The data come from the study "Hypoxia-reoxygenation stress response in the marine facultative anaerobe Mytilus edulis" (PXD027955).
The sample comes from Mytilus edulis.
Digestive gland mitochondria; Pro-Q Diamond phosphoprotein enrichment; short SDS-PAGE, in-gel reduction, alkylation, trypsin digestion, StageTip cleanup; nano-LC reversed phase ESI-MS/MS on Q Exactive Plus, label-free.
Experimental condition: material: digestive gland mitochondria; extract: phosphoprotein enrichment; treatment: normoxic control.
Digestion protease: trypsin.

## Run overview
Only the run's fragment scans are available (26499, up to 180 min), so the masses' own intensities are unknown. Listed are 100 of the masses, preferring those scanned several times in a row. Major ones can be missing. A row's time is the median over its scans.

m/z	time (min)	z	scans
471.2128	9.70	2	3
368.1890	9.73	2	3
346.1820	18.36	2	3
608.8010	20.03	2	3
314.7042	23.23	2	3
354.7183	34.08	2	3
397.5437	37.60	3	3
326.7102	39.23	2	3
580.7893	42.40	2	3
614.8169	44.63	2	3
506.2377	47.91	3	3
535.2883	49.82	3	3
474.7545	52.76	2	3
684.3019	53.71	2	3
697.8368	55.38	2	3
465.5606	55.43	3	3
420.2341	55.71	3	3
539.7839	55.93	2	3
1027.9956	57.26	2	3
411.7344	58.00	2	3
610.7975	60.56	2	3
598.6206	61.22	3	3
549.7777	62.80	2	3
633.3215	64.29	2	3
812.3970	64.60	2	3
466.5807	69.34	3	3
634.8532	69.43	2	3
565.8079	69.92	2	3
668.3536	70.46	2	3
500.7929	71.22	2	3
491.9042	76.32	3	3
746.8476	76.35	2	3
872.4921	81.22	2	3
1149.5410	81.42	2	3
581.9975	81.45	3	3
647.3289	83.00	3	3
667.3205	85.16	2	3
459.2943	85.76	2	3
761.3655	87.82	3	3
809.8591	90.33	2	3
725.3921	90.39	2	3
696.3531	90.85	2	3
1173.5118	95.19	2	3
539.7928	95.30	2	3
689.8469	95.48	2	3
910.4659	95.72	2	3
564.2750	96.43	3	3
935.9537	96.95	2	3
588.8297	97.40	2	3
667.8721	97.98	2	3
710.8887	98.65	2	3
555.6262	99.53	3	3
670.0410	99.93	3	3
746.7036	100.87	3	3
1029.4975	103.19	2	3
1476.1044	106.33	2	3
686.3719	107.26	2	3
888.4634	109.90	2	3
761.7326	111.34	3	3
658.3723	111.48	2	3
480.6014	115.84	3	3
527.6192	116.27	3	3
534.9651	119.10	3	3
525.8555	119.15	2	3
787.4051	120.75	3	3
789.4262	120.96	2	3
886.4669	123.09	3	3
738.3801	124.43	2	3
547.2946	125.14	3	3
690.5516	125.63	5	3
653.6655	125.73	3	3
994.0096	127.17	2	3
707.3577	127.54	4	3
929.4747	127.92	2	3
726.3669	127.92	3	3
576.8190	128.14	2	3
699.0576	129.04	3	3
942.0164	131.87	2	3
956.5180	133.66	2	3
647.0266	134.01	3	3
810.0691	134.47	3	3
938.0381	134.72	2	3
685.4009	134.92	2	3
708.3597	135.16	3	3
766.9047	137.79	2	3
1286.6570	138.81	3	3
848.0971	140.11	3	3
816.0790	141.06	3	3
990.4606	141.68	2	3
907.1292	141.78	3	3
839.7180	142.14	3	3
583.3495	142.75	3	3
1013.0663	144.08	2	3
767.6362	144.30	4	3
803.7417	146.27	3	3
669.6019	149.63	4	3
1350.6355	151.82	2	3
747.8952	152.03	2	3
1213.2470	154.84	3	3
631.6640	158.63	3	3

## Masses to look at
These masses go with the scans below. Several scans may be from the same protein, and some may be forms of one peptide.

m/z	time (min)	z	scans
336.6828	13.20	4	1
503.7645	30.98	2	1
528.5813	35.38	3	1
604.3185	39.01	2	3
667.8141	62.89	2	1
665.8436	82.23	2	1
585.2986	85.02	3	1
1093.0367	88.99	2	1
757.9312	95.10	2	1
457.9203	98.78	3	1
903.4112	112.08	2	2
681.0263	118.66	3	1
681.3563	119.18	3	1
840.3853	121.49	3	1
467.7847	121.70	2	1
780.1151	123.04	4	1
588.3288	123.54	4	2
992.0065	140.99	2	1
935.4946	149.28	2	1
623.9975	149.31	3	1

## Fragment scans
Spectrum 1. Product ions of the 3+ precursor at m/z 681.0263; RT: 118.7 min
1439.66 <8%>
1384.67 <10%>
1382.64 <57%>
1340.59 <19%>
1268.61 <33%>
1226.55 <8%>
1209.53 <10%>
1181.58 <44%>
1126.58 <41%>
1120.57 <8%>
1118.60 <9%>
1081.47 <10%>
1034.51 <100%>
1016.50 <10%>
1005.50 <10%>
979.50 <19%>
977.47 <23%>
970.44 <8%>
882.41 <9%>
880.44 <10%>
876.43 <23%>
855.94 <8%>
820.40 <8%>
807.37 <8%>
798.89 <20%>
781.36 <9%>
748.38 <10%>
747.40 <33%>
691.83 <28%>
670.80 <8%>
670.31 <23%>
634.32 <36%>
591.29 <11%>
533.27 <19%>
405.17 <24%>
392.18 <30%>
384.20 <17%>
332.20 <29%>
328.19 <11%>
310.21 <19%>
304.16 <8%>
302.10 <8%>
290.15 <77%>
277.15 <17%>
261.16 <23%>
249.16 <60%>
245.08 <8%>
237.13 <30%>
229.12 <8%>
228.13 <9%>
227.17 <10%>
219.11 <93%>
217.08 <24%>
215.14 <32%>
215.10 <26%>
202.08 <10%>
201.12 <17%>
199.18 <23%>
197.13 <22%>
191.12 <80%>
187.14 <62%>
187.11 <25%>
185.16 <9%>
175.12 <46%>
Peptide call: AFIITINSFGTELTKDDR, 0.99
Fragment matches: {"175.12": "y1+ +R", "290.15": "y2+ +D", "405.17": "y3+ +D", "533.27": "y4+ +K", "634.32": "y5+ +T", "747.40": "y6+ +L", "876.43": "y7+ +E", "1034.51": "y9+ +GT", "1181.58": "y10+ +F", "591.29": "y10++", "1268.61": "y11+ +S", "1382.64": "y12+ +N", "691.83": "y12++", "798.89": "y14++ +TI", "219.11": "b2+ +AF", "332.20": "b3+ +I", "1016.50": "y9-H2O+", "191.12": "a2+", "187.14": "int IT-CO", "197.13": "int IT-H2O", "199.18": "int II-CO", "202.08": "int NS", "215.14": "int IT", "227.17": "int II", "228.13": "int IN"}

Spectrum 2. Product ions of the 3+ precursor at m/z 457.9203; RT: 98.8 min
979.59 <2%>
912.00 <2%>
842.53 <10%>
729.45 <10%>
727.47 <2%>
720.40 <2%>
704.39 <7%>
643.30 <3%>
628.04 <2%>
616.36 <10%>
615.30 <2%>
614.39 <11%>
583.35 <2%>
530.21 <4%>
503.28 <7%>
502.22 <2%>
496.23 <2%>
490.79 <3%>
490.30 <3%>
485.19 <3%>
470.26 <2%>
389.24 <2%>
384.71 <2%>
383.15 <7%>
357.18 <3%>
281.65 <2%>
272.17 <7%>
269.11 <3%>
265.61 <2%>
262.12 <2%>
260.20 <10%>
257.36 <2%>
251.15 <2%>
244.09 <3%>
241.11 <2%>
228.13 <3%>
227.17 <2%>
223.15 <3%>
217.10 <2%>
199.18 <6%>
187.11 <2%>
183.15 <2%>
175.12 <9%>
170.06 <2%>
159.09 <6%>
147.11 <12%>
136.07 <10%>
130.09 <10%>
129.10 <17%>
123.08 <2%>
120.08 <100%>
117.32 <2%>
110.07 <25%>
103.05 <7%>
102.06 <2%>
Peptide call: FNMHILLNELK, 0.99
Fragment matches: {"147.11": "y1+ +K", "260.20": "y2+ +L", "389.24": "y3+ +E", "503.28": "y4+ +N", "616.36": "y5+ +L", "729.45": "y6+ +L", "842.53": "y7+ +I", "979.59": "y8+ +H", "490.30": "y8++", "262.12": "b2+ +FN", "530.21": "b4+ +MH", "265.61": "b4++", "643.30": "b5+ +I", "129.10": "y1-H2O+", "130.09": "y1-NH3+", "502.22": "a4+", "615.30": "a5+", "199.18": "int IL-CO", "223.15": "int HI-CO", "227.17": "int IL", "228.13": "int LN", "241.11": "int MH-CO", "244.09": "int NE", "251.15": "int HI", "269.11": "int MH", "357.18": "int LNE", "383.15": "int NMH", "470.26": "int LLNE", "496.23": "int NMHI", "102.06": "immonium E", "110.07": "immonium H", "120.08": "immonium F"}

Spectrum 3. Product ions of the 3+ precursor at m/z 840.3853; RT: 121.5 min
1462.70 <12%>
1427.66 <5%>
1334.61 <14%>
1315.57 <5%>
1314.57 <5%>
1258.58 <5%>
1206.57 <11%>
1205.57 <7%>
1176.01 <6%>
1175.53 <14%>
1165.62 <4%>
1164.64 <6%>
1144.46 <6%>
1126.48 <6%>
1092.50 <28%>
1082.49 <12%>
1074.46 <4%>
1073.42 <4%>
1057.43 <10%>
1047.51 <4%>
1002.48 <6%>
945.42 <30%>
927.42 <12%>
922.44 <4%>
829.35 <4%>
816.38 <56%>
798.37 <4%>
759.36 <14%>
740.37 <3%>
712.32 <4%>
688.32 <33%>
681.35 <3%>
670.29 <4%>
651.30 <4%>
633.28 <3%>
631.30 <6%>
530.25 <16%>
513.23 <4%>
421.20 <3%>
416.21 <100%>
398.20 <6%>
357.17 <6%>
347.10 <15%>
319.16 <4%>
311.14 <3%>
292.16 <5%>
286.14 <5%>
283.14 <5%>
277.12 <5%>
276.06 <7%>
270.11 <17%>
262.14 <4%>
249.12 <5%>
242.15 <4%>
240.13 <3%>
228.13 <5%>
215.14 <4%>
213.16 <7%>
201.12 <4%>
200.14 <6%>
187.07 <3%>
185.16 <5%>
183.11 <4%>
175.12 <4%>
Peptide call: AVADC[Carbamidomethyl]FTEYKELFEGAGTNPGDK, 0.99
Fragment matches: {"262.14": "y2+ +DK", "319.16": "y3+ +G", "416.21": "y4+ +P", "530.25": "y5+ +N", "631.30": "y6+ +T", "688.32": "y7+ +G", "759.36": "y8+ +A", "816.38": "y9+ +G", "945.42": "y10+ +E", "1092.50": "y11+ +F", "1205.57": "y12+ +L", "1334.61": "y13+ +E", "1462.70": "y14+ +K", "242.15": "b3+ +AVA", "357.17": "b4+ +D", "1057.43": "b9+", "1314.57": "b11+ +KE", "1427.66": "b12+ +L", "398.20": "y4-H2O+", "513.23": "y5-NH3+", "798.37": "y9-H2O+", "927.42": "y10-H2O+", "187.07": "int AD", "249.12": "int FT", "270.11": "int PGD", "276.06": "int DC[Carbamidomethyl]", "277.12": "int FE", "286.14": "int VAD", "292.16": "int YK", "347.10": "int ADC[Carbamidomethyl]", "421.20": "int EYK", "1315.57": "b11+ M+1"}

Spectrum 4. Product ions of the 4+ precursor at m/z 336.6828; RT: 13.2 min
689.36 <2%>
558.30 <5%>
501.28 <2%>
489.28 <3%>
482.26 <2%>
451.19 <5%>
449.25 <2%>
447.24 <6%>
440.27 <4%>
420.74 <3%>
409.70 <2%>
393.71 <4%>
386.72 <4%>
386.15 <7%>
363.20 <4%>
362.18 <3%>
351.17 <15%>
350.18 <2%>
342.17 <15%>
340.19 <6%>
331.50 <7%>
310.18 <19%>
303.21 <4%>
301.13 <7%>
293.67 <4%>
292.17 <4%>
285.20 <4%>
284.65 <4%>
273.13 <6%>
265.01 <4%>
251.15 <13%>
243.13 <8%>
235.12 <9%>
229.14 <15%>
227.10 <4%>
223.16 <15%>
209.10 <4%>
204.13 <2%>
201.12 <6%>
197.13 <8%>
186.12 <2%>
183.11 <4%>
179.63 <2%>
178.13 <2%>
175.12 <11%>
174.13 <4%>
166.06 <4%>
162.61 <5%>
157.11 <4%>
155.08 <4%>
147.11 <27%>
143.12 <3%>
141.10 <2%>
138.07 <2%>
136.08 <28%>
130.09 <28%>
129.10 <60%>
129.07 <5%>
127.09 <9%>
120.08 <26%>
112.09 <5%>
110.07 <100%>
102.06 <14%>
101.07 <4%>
Peptide call: RKTDGPELHYK, 0.99
Fragment matches: {"147.11": "y1+ +K", "310.18": "y2+ +Y", "447.24": "y3+ +H", "689.36": "y5+ +EL", "393.71": "y6++ +P", "285.20": "b2+ +RK", "501.28": "b4+ +TD", "558.30": "b5+ +G", "449.25": "b8++ +PEL", "129.10": "y1-H2O+", "130.09": "y1-NH3+", "292.17": "y2-H2O+", "340.19": "int PEL", "102.06": "immonium E", "110.07": "immonium H", "112.09": "immonium R-NH3", "136.08": "immonium Y"}

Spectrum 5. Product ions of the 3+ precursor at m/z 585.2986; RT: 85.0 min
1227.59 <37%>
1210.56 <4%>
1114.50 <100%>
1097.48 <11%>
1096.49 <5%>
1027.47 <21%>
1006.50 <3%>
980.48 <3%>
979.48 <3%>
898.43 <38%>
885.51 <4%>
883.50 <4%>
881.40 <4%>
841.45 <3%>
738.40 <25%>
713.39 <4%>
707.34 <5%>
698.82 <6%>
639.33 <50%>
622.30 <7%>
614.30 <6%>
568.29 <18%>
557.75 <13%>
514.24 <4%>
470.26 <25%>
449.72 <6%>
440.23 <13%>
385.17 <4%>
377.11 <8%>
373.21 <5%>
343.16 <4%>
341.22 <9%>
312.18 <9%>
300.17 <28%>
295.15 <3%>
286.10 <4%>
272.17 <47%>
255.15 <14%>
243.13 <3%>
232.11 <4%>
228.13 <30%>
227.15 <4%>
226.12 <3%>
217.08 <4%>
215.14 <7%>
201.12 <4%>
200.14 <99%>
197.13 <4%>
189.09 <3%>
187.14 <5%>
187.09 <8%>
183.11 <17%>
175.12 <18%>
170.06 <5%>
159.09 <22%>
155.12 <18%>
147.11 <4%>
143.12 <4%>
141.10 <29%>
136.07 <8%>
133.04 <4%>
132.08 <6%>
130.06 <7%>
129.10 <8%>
Peptide call: NIIWISEC[Carbamidomethyl]VAQQHR, 0.99
Fragment matches: {"175.12": "y1+ +R", "312.18": "y2+ +H", "440.23": "y3+ +Q", "568.29": "y4+ +Q", "639.33": "y5+ +A", "738.40": "y6+ +V", "898.43": "y7+ +C[Carbamidomethyl]", "449.72": "y7++", "1027.47": "y8+ +E", "514.24": "y8++", "1114.50": "y9+ +S", "557.75": "y9++", "1227.59": "y10+ +I", "614.30": "y10++", "707.34": "y11++ +W", "228.13": "b2+ +NI", "341.22": "b3+ +I", "295.15": "y2-NH3+", "622.30": "y5-NH3+", "881.40": "y7-NH3+", "1096.49": "y9-H2O+", "1097.48": "y9-NH3+", "1210.56": "y10-NH3+", "698.82": "y11-NH3++", "200.14": "a2+", "183.11": "int IS-H2O", "189.09": "int SE-CO", "201.12": "int IS", "217.08": "int SE", "272.17": "int IW-CO", "300.17": "int IW", "377.11": "int SEC[Carbamidomethyl]", "133.04": "immonium C(cam)", "159.09": "immonium W"}

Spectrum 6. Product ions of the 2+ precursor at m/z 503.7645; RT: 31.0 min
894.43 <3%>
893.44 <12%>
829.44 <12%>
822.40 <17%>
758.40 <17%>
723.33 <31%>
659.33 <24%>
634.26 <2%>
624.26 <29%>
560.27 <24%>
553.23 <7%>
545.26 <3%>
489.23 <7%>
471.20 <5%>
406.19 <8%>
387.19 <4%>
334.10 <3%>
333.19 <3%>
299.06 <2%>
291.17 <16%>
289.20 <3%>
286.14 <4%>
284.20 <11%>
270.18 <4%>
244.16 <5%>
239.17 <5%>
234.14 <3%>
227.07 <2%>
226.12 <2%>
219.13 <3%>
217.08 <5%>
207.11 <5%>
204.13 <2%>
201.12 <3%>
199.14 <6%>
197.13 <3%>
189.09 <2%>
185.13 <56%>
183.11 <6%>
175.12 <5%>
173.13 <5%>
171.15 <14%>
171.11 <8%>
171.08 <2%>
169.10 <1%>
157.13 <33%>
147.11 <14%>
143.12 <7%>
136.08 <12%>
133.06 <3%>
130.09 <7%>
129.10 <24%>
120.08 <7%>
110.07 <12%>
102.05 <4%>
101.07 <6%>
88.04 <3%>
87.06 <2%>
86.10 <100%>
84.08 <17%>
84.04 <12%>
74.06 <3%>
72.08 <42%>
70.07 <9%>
Peptide call: IAVVAM[Oxidation]DGSK, 0.99
Fragment matches: {"147.11": "y1+ +K", "234.14": "y2+ +S", "291.17": "y3+ +G", "406.19": "y4+ +D", "553.23": "y5+ +M[Oxidation]", "624.26": "y6+ +A", "723.33": "y7+ +V", "822.40": "y8+ +V", "893.44": "y9+ +A", "185.13": "b2+ +IA", "284.20": "b3+ +V", "129.10": "y1-H2O+", "130.09": "y1-NH3+", "489.23": "y5-CH4SO+", "560.27": "y6-CH4SO+", "659.33": "y7-CH4SO+", "758.40": "y8-CH4SO+", "829.44": "y9-CH4SO+", "157.13": "a2+", "143.12": "int AV-CO", "171.11": "int AV", "171.15": "int VV-CO", "199.14": "int VV", "270.18": "int AVV", "334.10": "int AM[Oxidation]D", "72.08": "immonium V", "84.08": "immonium K-NH3", "86.10": "immonium L/I", "88.04": "immonium D"}

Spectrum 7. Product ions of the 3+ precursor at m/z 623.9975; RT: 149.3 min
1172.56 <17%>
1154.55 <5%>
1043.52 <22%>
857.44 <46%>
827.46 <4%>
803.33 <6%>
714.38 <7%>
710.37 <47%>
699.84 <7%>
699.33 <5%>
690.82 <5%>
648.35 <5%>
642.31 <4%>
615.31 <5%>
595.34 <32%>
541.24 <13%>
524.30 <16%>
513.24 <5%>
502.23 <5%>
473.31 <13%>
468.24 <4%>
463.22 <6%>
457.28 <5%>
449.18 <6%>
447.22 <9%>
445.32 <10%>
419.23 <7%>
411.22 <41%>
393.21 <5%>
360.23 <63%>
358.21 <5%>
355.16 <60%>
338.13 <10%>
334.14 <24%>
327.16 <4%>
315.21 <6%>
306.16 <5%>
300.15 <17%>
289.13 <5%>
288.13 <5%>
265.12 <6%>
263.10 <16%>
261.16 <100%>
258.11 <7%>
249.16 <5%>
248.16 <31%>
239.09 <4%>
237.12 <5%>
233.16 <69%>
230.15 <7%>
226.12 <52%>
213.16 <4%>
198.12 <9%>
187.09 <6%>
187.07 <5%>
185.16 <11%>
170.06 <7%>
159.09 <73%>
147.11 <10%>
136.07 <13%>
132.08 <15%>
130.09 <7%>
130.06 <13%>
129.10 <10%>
Peptide call: KC[Carbamidomethyl]DNVQAIEEIPLVNK, 0.50 / anything else, 0.50
Fragment matches: {"147.11": "y1+ +K", "261.16": "y2+ +N", "360.23": "y3+ +V", "473.31": "y4+ +L", "289.13": "b2+ +KC[Carbamidomethyl]", "699.33": "b12++", "129.10": "y1-H2O+", "130.09": "y1-NH3+", "642.31": "b11-NH3++", "690.82": "b12-NH3++"}

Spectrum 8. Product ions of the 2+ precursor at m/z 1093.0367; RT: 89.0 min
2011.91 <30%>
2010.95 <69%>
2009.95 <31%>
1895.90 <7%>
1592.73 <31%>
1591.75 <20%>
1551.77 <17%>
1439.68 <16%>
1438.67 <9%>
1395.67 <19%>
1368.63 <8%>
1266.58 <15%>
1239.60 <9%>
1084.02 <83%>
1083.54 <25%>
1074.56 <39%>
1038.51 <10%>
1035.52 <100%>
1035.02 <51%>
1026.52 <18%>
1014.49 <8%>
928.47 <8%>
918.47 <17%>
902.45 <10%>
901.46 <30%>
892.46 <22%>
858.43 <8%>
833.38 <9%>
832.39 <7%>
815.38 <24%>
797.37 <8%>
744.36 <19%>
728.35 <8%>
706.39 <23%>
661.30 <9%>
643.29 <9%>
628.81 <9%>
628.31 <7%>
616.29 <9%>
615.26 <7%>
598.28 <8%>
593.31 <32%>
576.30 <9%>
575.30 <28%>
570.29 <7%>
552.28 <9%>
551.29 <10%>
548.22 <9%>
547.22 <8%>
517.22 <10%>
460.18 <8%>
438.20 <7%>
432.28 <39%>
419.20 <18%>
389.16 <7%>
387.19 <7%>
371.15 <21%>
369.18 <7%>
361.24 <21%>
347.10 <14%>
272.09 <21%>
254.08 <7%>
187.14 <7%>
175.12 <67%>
Peptide call: no peptide assigned

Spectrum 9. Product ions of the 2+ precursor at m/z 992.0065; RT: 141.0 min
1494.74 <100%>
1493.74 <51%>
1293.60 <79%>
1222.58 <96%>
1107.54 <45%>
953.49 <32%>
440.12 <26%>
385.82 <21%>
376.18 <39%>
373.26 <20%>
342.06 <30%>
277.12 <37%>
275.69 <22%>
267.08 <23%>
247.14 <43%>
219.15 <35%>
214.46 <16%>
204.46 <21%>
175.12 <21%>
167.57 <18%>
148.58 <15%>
Peptide call: VFEISLADLQNDEVSFR with an M+1 precursor, 0.90
Fragment matches: {"175.12": "y1+ +R", "1107.54": "y9+", "1222.58": "y10+ +D", "1293.60": "y11+ +A", "1493.74": "y13+ +SL", "247.14": "b2+ +VF", "376.18": "b3+ +E", "219.15": "a2+", "277.12": "int FE", "1494.74": "y13+ M+1"}

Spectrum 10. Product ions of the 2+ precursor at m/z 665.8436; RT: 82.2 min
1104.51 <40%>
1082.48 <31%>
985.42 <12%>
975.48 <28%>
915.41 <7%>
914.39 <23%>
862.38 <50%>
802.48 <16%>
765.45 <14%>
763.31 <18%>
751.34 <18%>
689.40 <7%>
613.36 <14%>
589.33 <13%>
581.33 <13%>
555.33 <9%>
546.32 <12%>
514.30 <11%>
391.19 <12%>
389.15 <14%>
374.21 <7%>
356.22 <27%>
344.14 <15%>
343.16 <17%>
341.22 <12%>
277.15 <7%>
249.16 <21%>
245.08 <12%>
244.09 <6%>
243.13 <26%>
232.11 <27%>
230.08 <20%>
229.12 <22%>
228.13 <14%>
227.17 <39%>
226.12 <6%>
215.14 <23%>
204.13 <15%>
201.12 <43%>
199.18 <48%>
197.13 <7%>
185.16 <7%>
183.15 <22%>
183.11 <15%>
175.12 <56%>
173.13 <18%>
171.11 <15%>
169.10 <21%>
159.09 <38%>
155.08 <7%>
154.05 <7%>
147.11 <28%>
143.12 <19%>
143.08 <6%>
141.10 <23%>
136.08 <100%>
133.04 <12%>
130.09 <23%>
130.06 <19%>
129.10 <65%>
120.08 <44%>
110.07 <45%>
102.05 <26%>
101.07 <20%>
Peptide call: ILEIVQEDTDR, 0.99
Fragment matches: {"175.12": "y1+ +R", "391.19": "y3+ +TD", "763.31": "y6+ +QED", "862.38": "y7+ +V", "975.48": "y8+ +I", "1104.51": "y9+ +E", "227.17": "b2+ +IL", "356.22": "b3+ +E", "199.18": "a2+", "341.22": "int IVQ", "101.07": "immonium Q", "102.05": "immonium E"}

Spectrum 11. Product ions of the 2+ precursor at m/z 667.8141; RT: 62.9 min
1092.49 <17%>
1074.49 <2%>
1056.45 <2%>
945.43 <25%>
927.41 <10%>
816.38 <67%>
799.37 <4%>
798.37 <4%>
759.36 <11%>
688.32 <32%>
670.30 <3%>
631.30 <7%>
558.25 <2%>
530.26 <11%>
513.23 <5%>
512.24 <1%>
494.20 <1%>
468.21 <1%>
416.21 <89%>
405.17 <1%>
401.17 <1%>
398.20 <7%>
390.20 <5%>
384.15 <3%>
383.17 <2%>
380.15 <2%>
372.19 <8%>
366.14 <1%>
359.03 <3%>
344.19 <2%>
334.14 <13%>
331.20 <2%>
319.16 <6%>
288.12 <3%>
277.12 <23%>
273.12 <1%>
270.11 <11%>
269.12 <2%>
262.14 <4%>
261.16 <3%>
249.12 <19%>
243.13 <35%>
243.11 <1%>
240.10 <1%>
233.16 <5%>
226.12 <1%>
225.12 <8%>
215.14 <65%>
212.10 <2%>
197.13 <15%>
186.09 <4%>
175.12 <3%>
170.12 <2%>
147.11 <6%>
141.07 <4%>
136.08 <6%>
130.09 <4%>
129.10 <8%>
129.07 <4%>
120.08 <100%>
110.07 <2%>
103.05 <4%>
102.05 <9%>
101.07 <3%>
Against scan 3, this peptide measures about 1184.52 Da lighter. The peaks in common include that scan's y4+, y5+, y6+, y7+, y8+, y9+, y10+ and y11+. Moved by the same mass: that scan's b12+ to 243.13 (b2+ here).
Peptide call: ELFEGAGTNPGDK, 0.99
Fragment matches: {"147.11": "y1+ +K", "262.14": "y2+ +D", "319.16": "y3+ +G", "416.21": "y4+ +P", "530.26": "y5+ +N", "631.30": "y6+ +T", "688.32": "y7+ +G", "759.36": "y8+ +A", "816.38": "y9+ +G", "945.43": "y10+ +E", "1092.49": "y11+ +F", "243.13": "b2+ +EL", "390.20": "b3+ +F", "129.10": "y1-H2O+", "130.09": "y1-NH3+", "398.20": "y4-H2O+", "512.24": "y5-H2O+", "513.23": "y5-NH3+", "798.37": "y9-H2O+", "927.41": "y10-H2O+", "225.12": "b2-H2O+", "372.19": "b3-H2O+", "558.25": "b5-H2O+", "1056.45": "b11-NH3+", "102.05": "a1+", "215.14": "a2+", "101.07": "int GA-CO", "129.07": "int GA", "212.10": "int NP", "233.16": "int LF-CO", "249.12": "int FE-CO", "261.16": "int LF", "269.12": "int NPG", "270.11": "int PGD", "273.12": "int GTN", "277.12": "int FE", "334.14": "int FEG", "384.15": "int NPGD", "405.17": "int FEGA", "120.08": "immonium F"}

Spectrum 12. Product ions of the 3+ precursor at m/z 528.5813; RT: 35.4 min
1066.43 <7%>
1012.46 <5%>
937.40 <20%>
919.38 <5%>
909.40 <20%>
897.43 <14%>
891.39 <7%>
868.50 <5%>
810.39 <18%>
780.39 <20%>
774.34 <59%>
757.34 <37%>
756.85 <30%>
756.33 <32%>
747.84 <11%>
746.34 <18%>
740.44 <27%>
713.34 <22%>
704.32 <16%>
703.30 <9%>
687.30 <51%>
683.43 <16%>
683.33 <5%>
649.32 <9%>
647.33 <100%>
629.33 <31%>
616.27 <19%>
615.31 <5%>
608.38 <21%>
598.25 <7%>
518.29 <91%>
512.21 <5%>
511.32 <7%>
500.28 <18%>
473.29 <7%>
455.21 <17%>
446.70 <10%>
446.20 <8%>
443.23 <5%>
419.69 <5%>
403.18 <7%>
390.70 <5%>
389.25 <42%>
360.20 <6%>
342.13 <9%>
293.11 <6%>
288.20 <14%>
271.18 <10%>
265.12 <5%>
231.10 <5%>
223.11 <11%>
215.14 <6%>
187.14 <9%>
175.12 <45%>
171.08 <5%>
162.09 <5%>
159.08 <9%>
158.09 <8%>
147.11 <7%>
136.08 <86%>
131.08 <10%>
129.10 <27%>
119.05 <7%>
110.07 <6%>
Peptide call: ASQREDSYEETIR, 0.99
Fragment matches: {"175.12": "y1+ +R", "288.20": "y2+ +I", "389.25": "y3+ +T", "518.29": "y4+ +E", "647.33": "y5+ +E", "810.39": "y6+ +Y", "897.43": "y7+ +S", "1012.46": "y8+ +D", "713.34": "y11++ +QRE", "756.85": "y12++ +S", "159.08": "b2+ +AS", "443.23": "b4+ +QR", "687.30": "b6+ +ED", "774.34": "b7+ +S", "937.40": "b8+ +Y", "1066.43": "b9+ +E", "158.09": "y1-NH3+", "271.18": "y2-NH3+", "500.28": "y4-H2O+", "629.33": "y5-H2O+", "704.32": "y11-H2O++", "747.84": "y12-H2O++", "756.33": "b7-H2O+", "919.38": "b8-H2O+", "131.08": "a2+", "746.34": "a7+", "909.40": "a8+", "187.14": "int TI-CO", "215.14": "int TI", "231.10": "int ET", "265.12": "int YE-CO", "293.11": "int YE", "136.08": "immonium Y", "757.34": "y12++ M+1"}

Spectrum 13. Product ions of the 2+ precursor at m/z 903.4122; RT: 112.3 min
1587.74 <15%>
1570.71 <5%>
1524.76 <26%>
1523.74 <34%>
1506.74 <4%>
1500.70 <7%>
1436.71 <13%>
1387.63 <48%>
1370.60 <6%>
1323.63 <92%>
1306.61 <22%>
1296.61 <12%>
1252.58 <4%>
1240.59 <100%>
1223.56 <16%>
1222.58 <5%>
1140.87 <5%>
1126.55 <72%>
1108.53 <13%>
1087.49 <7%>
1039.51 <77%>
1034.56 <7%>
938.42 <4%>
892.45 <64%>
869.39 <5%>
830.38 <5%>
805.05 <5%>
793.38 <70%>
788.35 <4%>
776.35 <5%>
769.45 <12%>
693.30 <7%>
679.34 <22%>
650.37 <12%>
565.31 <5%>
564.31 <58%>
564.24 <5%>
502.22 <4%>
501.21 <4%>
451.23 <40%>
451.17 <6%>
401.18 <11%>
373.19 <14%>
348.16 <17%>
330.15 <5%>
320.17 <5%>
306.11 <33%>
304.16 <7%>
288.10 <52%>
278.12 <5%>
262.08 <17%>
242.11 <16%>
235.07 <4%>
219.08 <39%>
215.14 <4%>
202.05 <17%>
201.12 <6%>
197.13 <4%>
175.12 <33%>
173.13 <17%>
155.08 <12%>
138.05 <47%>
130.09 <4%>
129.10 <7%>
Peptide call: AM[Oxidation]SIM[Oxidation]NSFVNDIFER, 0.99
Fragment matches: {"175.12": "y1+ +R", "304.16": "y2+ +E", "451.23": "y3+ +F", "564.31": "y4+ +I", "679.34": "y5+ +D", "793.38": "y6+ +N", "892.45": "y7+ +V", "1039.51": "y8+ +F", "1126.55": "y9+ +S", "1240.59": "y10+ +N", "1387.63": "y11+ +M[Oxidation]", "1500.70": "y12+ +I", "1587.74": "y13+ +S", "219.08": "b2+ +AM[Oxidation]", "306.11": "b3+ +S", "776.35": "y6-NH3+", "1108.53": "y9-H2O+", "1222.58": "y10-H2O+", "1223.56": "y10-NH3+", "1323.63": "y11-CH4SO+", "1370.60": "y11-NH3+", "1436.71": "y12-CH4SO+", "1523.74": "y13-CH4SO+", "1570.71": "y13-NH3+", "155.08": "b2-CH4SO+", "242.11": "b3-CH4SO+", "288.10": "b3-H2O+", "401.18": "b4-H2O+", "278.12": "a3+", "173.13": "int SI-CO", "201.12": "int SI", "235.07": "int M[Oxidation]S", "262.08": "int M[Oxidation]N", "330.15": "int M[Oxidation]SI-H2O", "348.16": "int M[Oxidation]SI"}

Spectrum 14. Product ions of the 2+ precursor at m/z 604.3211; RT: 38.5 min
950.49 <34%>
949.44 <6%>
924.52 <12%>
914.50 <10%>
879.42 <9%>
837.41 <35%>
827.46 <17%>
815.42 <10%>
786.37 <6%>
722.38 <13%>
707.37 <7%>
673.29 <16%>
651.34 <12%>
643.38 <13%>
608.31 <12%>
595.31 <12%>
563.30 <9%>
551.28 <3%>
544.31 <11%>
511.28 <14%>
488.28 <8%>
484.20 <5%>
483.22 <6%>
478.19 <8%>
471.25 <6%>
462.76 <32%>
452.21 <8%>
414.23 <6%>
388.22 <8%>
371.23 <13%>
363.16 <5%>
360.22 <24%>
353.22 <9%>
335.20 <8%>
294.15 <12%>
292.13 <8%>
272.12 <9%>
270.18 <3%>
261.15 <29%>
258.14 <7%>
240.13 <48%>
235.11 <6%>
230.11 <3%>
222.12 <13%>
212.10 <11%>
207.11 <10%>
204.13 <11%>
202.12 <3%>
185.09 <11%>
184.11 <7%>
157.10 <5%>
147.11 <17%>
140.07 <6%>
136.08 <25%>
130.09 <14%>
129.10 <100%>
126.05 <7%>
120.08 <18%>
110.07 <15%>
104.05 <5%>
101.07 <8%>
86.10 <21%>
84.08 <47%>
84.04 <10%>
Peptide call: EKLDAYQVGGK, 0.99
Fragment matches: {"147.11": "y1+ +K", "204.13": "y2+ +G", "261.15": "y3+ +G", "360.22": "y4+ +V", "488.28": "y5+ +Q", "651.34": "y6+ +Y", "722.38": "y7+ +A", "837.41": "y8+ +D", "950.49": "y9+ +L", "258.14": "b2+ +EK", "371.23": "b3+ +L", "129.10": "y1-H2O+", "130.09": "y1-NH3+", "471.25": "y5-NH3+", "240.13": "b2-H2O+", "353.22": "b3-H2O+", "595.31": "p-H2O++", "363.16": "int AYQ", "478.19": "int DAYQ", "84.04": "immonium E-H2O", "84.08": "immonium K-NH3", "86.10": "immonium L/I", "101.07": "immonium Q", "136.08": "immonium Y"}

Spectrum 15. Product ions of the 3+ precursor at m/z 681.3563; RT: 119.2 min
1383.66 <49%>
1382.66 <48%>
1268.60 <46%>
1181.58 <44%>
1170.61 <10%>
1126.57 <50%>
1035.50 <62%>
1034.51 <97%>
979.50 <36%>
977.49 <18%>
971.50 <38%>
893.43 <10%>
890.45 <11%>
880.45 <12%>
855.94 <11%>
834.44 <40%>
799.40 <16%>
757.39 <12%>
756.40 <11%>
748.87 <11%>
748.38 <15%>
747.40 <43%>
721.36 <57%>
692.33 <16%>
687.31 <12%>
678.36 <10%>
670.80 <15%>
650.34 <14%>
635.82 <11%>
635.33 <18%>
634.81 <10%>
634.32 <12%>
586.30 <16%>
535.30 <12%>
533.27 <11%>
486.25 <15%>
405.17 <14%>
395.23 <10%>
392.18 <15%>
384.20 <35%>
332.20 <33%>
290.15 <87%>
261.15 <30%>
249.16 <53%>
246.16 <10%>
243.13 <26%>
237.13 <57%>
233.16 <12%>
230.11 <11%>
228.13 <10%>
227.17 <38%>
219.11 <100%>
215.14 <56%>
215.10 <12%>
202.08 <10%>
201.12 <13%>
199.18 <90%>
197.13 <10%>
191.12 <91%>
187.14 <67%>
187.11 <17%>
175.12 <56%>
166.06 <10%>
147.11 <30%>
Compared with scan 1, this peptide measures about 0.99 Da heavier. The peaks in common include that scan's y2+, y3+, y4+, y5+, y6+, y9+, y10+ and y11+. Shifted by that mass, divided by the ion's charge: scan 1's y12+ to 1383.66, y12++ to 692.33, y14++ to 799.40.
Peptide call: AFIITIN[Deamidated]SFGTELTKDDR, 0.80 / AFIITINSFGTELTKDDR with an M+1 precursor, 0.15
Fragment matches for the leading candidate: {"175.12": "y1+ +R", "290.15": "y2+ +D", "405.17": "y3+ +D", "533.27": "y4+ +K", "634.32": "y5+ +T", "747.40": "y6+ +L", "977.49": "y8+ +TE", "1034.51": "y9+ +G", "1181.58": "y10+ +F", "1268.60": "y11+ +S", "634.81": "y11++", "1383.66": "y12+ +N[Deamidated]", "692.33": "y12++", "748.87": "y13++ +I", "799.40": "y14++ +T", "855.94": "y15++ +I", "219.11": "b2+ +AF", "332.20": "b3+ +I", "191.12": "a2+"}

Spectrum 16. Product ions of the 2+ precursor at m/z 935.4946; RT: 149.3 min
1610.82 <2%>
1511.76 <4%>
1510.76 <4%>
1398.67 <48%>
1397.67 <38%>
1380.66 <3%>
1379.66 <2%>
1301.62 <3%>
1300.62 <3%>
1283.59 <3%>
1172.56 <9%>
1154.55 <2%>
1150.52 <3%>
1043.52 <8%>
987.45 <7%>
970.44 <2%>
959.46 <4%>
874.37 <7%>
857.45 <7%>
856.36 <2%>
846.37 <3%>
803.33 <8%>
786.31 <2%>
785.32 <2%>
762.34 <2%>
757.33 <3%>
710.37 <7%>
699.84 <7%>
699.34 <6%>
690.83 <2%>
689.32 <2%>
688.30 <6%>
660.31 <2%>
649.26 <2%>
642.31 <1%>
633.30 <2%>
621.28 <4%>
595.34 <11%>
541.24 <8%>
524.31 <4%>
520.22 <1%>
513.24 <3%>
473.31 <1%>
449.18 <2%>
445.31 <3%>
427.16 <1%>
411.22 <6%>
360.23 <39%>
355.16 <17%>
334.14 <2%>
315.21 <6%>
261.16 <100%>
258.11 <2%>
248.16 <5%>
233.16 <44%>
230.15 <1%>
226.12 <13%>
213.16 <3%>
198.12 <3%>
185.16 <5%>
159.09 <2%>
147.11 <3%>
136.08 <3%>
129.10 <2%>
Peptide call: KC[Carbamidomethyl]DNVQAIEEIPLVNK, 0.70 / anything else, 0.30
Fragment matches: {"147.11": "y1+ +K", "261.16": "y2+ +N", "360.23": "y3+ +V", "473.31": "y4+ +L", "1300.62": "b11+", "1397.67": "b12+ +P", "699.34": "b12++", "1510.76": "b13+ +L", "129.10": "y1-H2O+", "1283.59": "b11-NH3+", "642.31": "b11-NH3++", "1379.66": "b12-H2O+", "1380.66": "b12-NH3+", "690.83": "b12-NH3++", "185.16": "int LV-CO", "213.16": "int LV", "699.84": "b12++ M+1", "1301.62": "b11+ M+1", "1398.67": "b12+ M+1", "1511.76": "b13+ M+1"}

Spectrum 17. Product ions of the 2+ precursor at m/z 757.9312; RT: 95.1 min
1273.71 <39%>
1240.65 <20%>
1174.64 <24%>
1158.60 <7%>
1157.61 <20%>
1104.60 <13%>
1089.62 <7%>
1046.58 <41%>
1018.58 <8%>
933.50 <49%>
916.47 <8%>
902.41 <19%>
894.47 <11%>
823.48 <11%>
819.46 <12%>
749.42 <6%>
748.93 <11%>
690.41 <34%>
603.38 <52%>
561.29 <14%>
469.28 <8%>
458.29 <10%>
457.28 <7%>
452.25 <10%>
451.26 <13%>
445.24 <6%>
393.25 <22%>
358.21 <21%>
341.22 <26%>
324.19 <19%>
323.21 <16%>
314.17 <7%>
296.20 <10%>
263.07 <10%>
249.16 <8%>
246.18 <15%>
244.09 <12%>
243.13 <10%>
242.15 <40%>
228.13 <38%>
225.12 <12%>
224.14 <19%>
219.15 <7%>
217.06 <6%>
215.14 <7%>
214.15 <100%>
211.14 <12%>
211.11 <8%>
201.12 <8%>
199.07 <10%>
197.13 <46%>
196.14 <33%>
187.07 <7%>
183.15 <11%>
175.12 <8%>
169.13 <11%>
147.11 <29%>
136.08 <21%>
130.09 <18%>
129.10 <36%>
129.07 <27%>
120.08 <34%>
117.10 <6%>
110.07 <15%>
Peptide call: QIVQINESPLFVK, 0.99
Fragment matches: {"147.11": "y1+ +K", "246.18": "y2+ +V", "393.25": "y3+ +F", "603.38": "y5+ +PL", "690.41": "y6+ +S", "819.46": "y7+ +E", "933.50": "y8+ +N", "1046.58": "y9+ +I", "1174.64": "y10+ +Q", "1273.71": "y11+ +V", "242.15": "b2+ +QI", "341.22": "b3+ +V", "469.28": "b4+ +Q", "129.10": "y1-H2O+", "130.09": "y1-NH3+", "916.47": "y8-NH3+", "1157.61": "y10-NH3+", "224.14": "b2-H2O+", "225.12": "b2-NH3+", "323.21": "b3-H2O+", "324.19": "b3-NH3+", "451.26": "b4-H2O+", "452.25": "b4-NH3+", "894.47": "b8-H2O+", "1104.60": "b10-H2O+", "214.15": "a2+", "748.93": "p-H2O++", "749.42": "p-NH3++", "183.15": "int PL-CO", "211.14": "int PL", "228.13": "int VQ", "244.09": "int NE", "358.21": "int PLF", "445.24": "int SPLF", "457.28": "int PLFV", "120.08": "immonium F"}

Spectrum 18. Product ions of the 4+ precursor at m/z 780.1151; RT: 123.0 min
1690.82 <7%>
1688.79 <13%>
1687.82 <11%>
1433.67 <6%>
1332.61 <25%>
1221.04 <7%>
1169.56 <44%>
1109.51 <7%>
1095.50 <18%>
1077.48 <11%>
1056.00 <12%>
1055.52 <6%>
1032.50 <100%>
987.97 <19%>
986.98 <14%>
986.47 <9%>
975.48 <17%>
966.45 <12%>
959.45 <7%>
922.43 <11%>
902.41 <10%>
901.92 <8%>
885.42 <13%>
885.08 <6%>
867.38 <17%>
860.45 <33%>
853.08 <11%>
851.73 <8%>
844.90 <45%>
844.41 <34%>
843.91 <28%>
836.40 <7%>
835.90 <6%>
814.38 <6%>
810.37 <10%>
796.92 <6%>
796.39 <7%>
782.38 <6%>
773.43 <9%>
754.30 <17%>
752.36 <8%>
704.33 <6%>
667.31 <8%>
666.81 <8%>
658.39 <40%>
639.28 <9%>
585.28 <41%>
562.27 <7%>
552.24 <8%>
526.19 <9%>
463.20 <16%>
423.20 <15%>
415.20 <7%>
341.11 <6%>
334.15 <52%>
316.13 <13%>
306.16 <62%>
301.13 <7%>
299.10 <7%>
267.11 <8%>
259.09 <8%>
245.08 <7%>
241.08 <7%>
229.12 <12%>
Peptide call: FWEVISDEHGIDPTGTYHGDSDLQLER with an M+1 precursor, 0.90
Fragment matches: {"658.39": "y5+", "773.43": "y6+ +D", "860.45": "y7+ +S", "975.48": "y8+ +D", "1032.50": "y9+ +G", "1169.56": "y10+ +H", "585.28": "y10++", "1332.61": "y11+ +Y", "666.81": "y11++", "1433.67": "y12+ +T", "1688.79": "y15+ +PTG", "844.90": "y15++", "902.41": "y16++ +D", "1056.00": "y19++ +HGI", "704.33": "y19+++", "885.42": "y24+++", "334.15": "b2+ +FW", "463.20": "b3+ +E", "562.27": "b4+ +V", "835.90": "y15-H2O++", "836.40": "y15-NH3++", "306.16": "a2+", "229.12": "int EV", "245.08": "int DE", "267.11": "int EH", "301.13": "int YH", "415.20": "int WEV", "423.20": "int HGID", "667.31": "y11++ M+1"}

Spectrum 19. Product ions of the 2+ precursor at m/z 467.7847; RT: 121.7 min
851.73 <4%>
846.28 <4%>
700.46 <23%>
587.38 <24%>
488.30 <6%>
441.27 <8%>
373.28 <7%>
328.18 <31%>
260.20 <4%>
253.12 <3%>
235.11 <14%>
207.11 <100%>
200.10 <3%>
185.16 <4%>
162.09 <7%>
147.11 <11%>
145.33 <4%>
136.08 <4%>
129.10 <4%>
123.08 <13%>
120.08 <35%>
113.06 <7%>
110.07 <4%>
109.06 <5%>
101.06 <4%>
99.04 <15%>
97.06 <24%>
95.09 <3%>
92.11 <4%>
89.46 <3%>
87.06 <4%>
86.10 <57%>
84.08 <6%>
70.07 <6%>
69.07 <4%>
Peptide call: SFLVDLLK, 0.99
Fragment matches: {"147.11": "y1+ +K", "260.20": "y2+ +L", "373.28": "y3+ +L", "488.30": "y4+ +D", "587.38": "y5+ +V", "700.46": "y6+ +L", "235.11": "b2+ +SF", "129.10": "y1-H2O+", "207.11": "a2+", "328.18": "int LVD", "441.27": "int LVDL", "84.08": "immonium K-NH3", "86.10": "immonium L/I", "120.08": "immonium F"}

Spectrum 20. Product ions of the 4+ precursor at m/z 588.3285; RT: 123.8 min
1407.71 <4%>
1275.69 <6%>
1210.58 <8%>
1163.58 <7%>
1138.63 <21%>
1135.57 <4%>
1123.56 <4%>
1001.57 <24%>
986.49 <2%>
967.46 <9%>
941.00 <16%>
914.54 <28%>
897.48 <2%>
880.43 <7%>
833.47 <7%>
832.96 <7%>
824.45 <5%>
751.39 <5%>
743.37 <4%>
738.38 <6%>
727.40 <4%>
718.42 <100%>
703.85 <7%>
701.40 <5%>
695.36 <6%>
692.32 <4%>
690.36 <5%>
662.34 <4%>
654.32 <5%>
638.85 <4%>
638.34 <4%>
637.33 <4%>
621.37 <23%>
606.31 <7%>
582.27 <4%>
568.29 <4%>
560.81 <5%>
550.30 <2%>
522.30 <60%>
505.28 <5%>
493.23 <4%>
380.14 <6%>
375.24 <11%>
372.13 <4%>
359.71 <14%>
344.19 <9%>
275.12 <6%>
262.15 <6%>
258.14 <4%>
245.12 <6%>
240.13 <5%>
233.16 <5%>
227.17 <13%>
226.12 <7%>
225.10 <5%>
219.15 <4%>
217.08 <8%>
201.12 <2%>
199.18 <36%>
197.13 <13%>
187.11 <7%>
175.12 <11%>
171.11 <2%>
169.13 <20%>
Peptide call: ILGSVSEYILHHSPVPVFISR, 0.99
Fragment matches: {"175.12": "y1+ +R", "262.15": "y2+ +S", "375.24": "y3+ +I", "522.30": "y4+ +F", "621.37": "y5+ +V", "718.42": "y6+ +P", "359.71": "y6++", "914.54": "y8+ +PV", "1001.57": "y9+ +S", "1138.63": "y10+ +H", "1275.69": "y11+ +H", "638.34": "y11++", "832.96": "y14++ +YIL", "897.48": "y15++ +E", "941.00": "y16++ +S", "227.17": "b2+ +IL", "245.12": "y2-NH3+", "505.28": "y4-NH3+", "701.40": "y6-NH3+", "560.81": "y10-H2O++", "824.45": "y14-NH3++", "199.18": "a2+", "169.13": "int PV-CO", "171.11": "int LG", "187.11": "int SV", "197.13": "int PV", "201.12": "int IS", "217.08": "int SE", "225.10": "int HS", "240.13": "int LGS-H2O", "258.14": "int LGS", "275.12": "int HH", "380.14": "int SEY", "493.23": "int SEYI", "638.85": "y11++ M+1"}

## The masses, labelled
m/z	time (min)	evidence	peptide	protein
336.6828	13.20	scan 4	RKTDGPELHYK	AMP deaminase 2 (A0A8S3SWV5)
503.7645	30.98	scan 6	IAVVAM[Oxidation]DGSK	UspA domain-containing protein (A0A8S3UYX3)
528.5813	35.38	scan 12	ASQREDSYEETIR	Tropomyosin (A0A8S3V3P1)
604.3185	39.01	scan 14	EKLDAYQVGGK	UspA domain-containing protein (A0A8S3UYX3)
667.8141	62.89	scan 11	ELFEGAGTNPGDK	ATPeV0D (A0A8S3PWX2)
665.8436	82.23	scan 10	ILEIVQEDTDR	IPO4 (A0A8S3RG34)
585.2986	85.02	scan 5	NIIWISEC[Carbamidomethyl]VAQQHR	ATPeV0D (A0A8S3PWX2)
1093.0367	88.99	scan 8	unlabelled	-
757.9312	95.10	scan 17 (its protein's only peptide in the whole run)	QIVQINESPLFVK	COP9 signalosome complex subunit 6 (A0A8S3T1L2) (rests on one peptide)
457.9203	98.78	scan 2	FNMHILLNELK	AMP deaminase 2 (A0A8S3SWV5)
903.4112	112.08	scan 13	AM[Oxidation]SIM[Oxidation]NSFVNDIFER	H3 (A0A8S3QB23)
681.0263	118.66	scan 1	AFIITINSFGTELTKDDR	ATPeV0D (A0A8S3PWX2)
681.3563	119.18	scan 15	AFIITIN[Deamidated]SFGTELTKDDR (uncertain)	ATPeV0D (A0A8S3PWX2)
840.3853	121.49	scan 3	AVADC[Carbamidomethyl]FTEYKELFEGAGTNPGDK	ATPeV0D (A0A8S3PWX2)
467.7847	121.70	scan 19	SFLVDLLK	IPO4 (A0A8S3RG34)
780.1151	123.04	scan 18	FWEVISDEHGIDPTGTYHGDSDLQLER with an M+1 precursor	Tubulin beta chain (A0A8S3QW63)
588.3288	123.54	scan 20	ILGSVSEYILHHSPVPVFISR	UspA domain-containing protein (A0A8S3UYX3)
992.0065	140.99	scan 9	VFEISLADLQNDEVSFR with an M+1 precursor	Small ribosomal subunit protein eS1 (A0A8S3S1Z5)
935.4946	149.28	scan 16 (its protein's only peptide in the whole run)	KC[Carbamidomethyl]DNVQAIEEIPLVNK (uncertain)	TRIM56 (A0A8S3QBT2), if the peptide is right (rests on one peptide)
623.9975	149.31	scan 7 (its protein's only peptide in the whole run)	KC[Carbamidomethyl]DNVQAIEEIPLVNK (uncertain)	TRIM56 (A0A8S3QBT2), if the peptide is right (rests on one peptide)

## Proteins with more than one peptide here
- Scans 1, 3, 5, 11 and 15: 4 peptides of ATPeV0D (MEDL_1625, A0A8S3PWX2). These scans cover residues 149-166, 195-217 and 257-270 of its 280 residues.
- Scans 2 and 4: 2 peptides of AMP deaminase 2 (MEDL_34808, A0A8S3SWV5). These scans cover residues 53-63 and 356-366 of its 846 residues.
- Scans 6, 14 and 20: 3 peptides of UspA domain-containing protein (MEDL_60916, A0A8S3UYX3). These scans cover residues 11-20, 86-96 and 135-155 of its 156 residues.
- Scans 10 and 19: 2 peptides of IPO4 (MEDL_22380, A0A8S3RG34). These scans cover residues 390-400 and 490-497 of its 715 residues.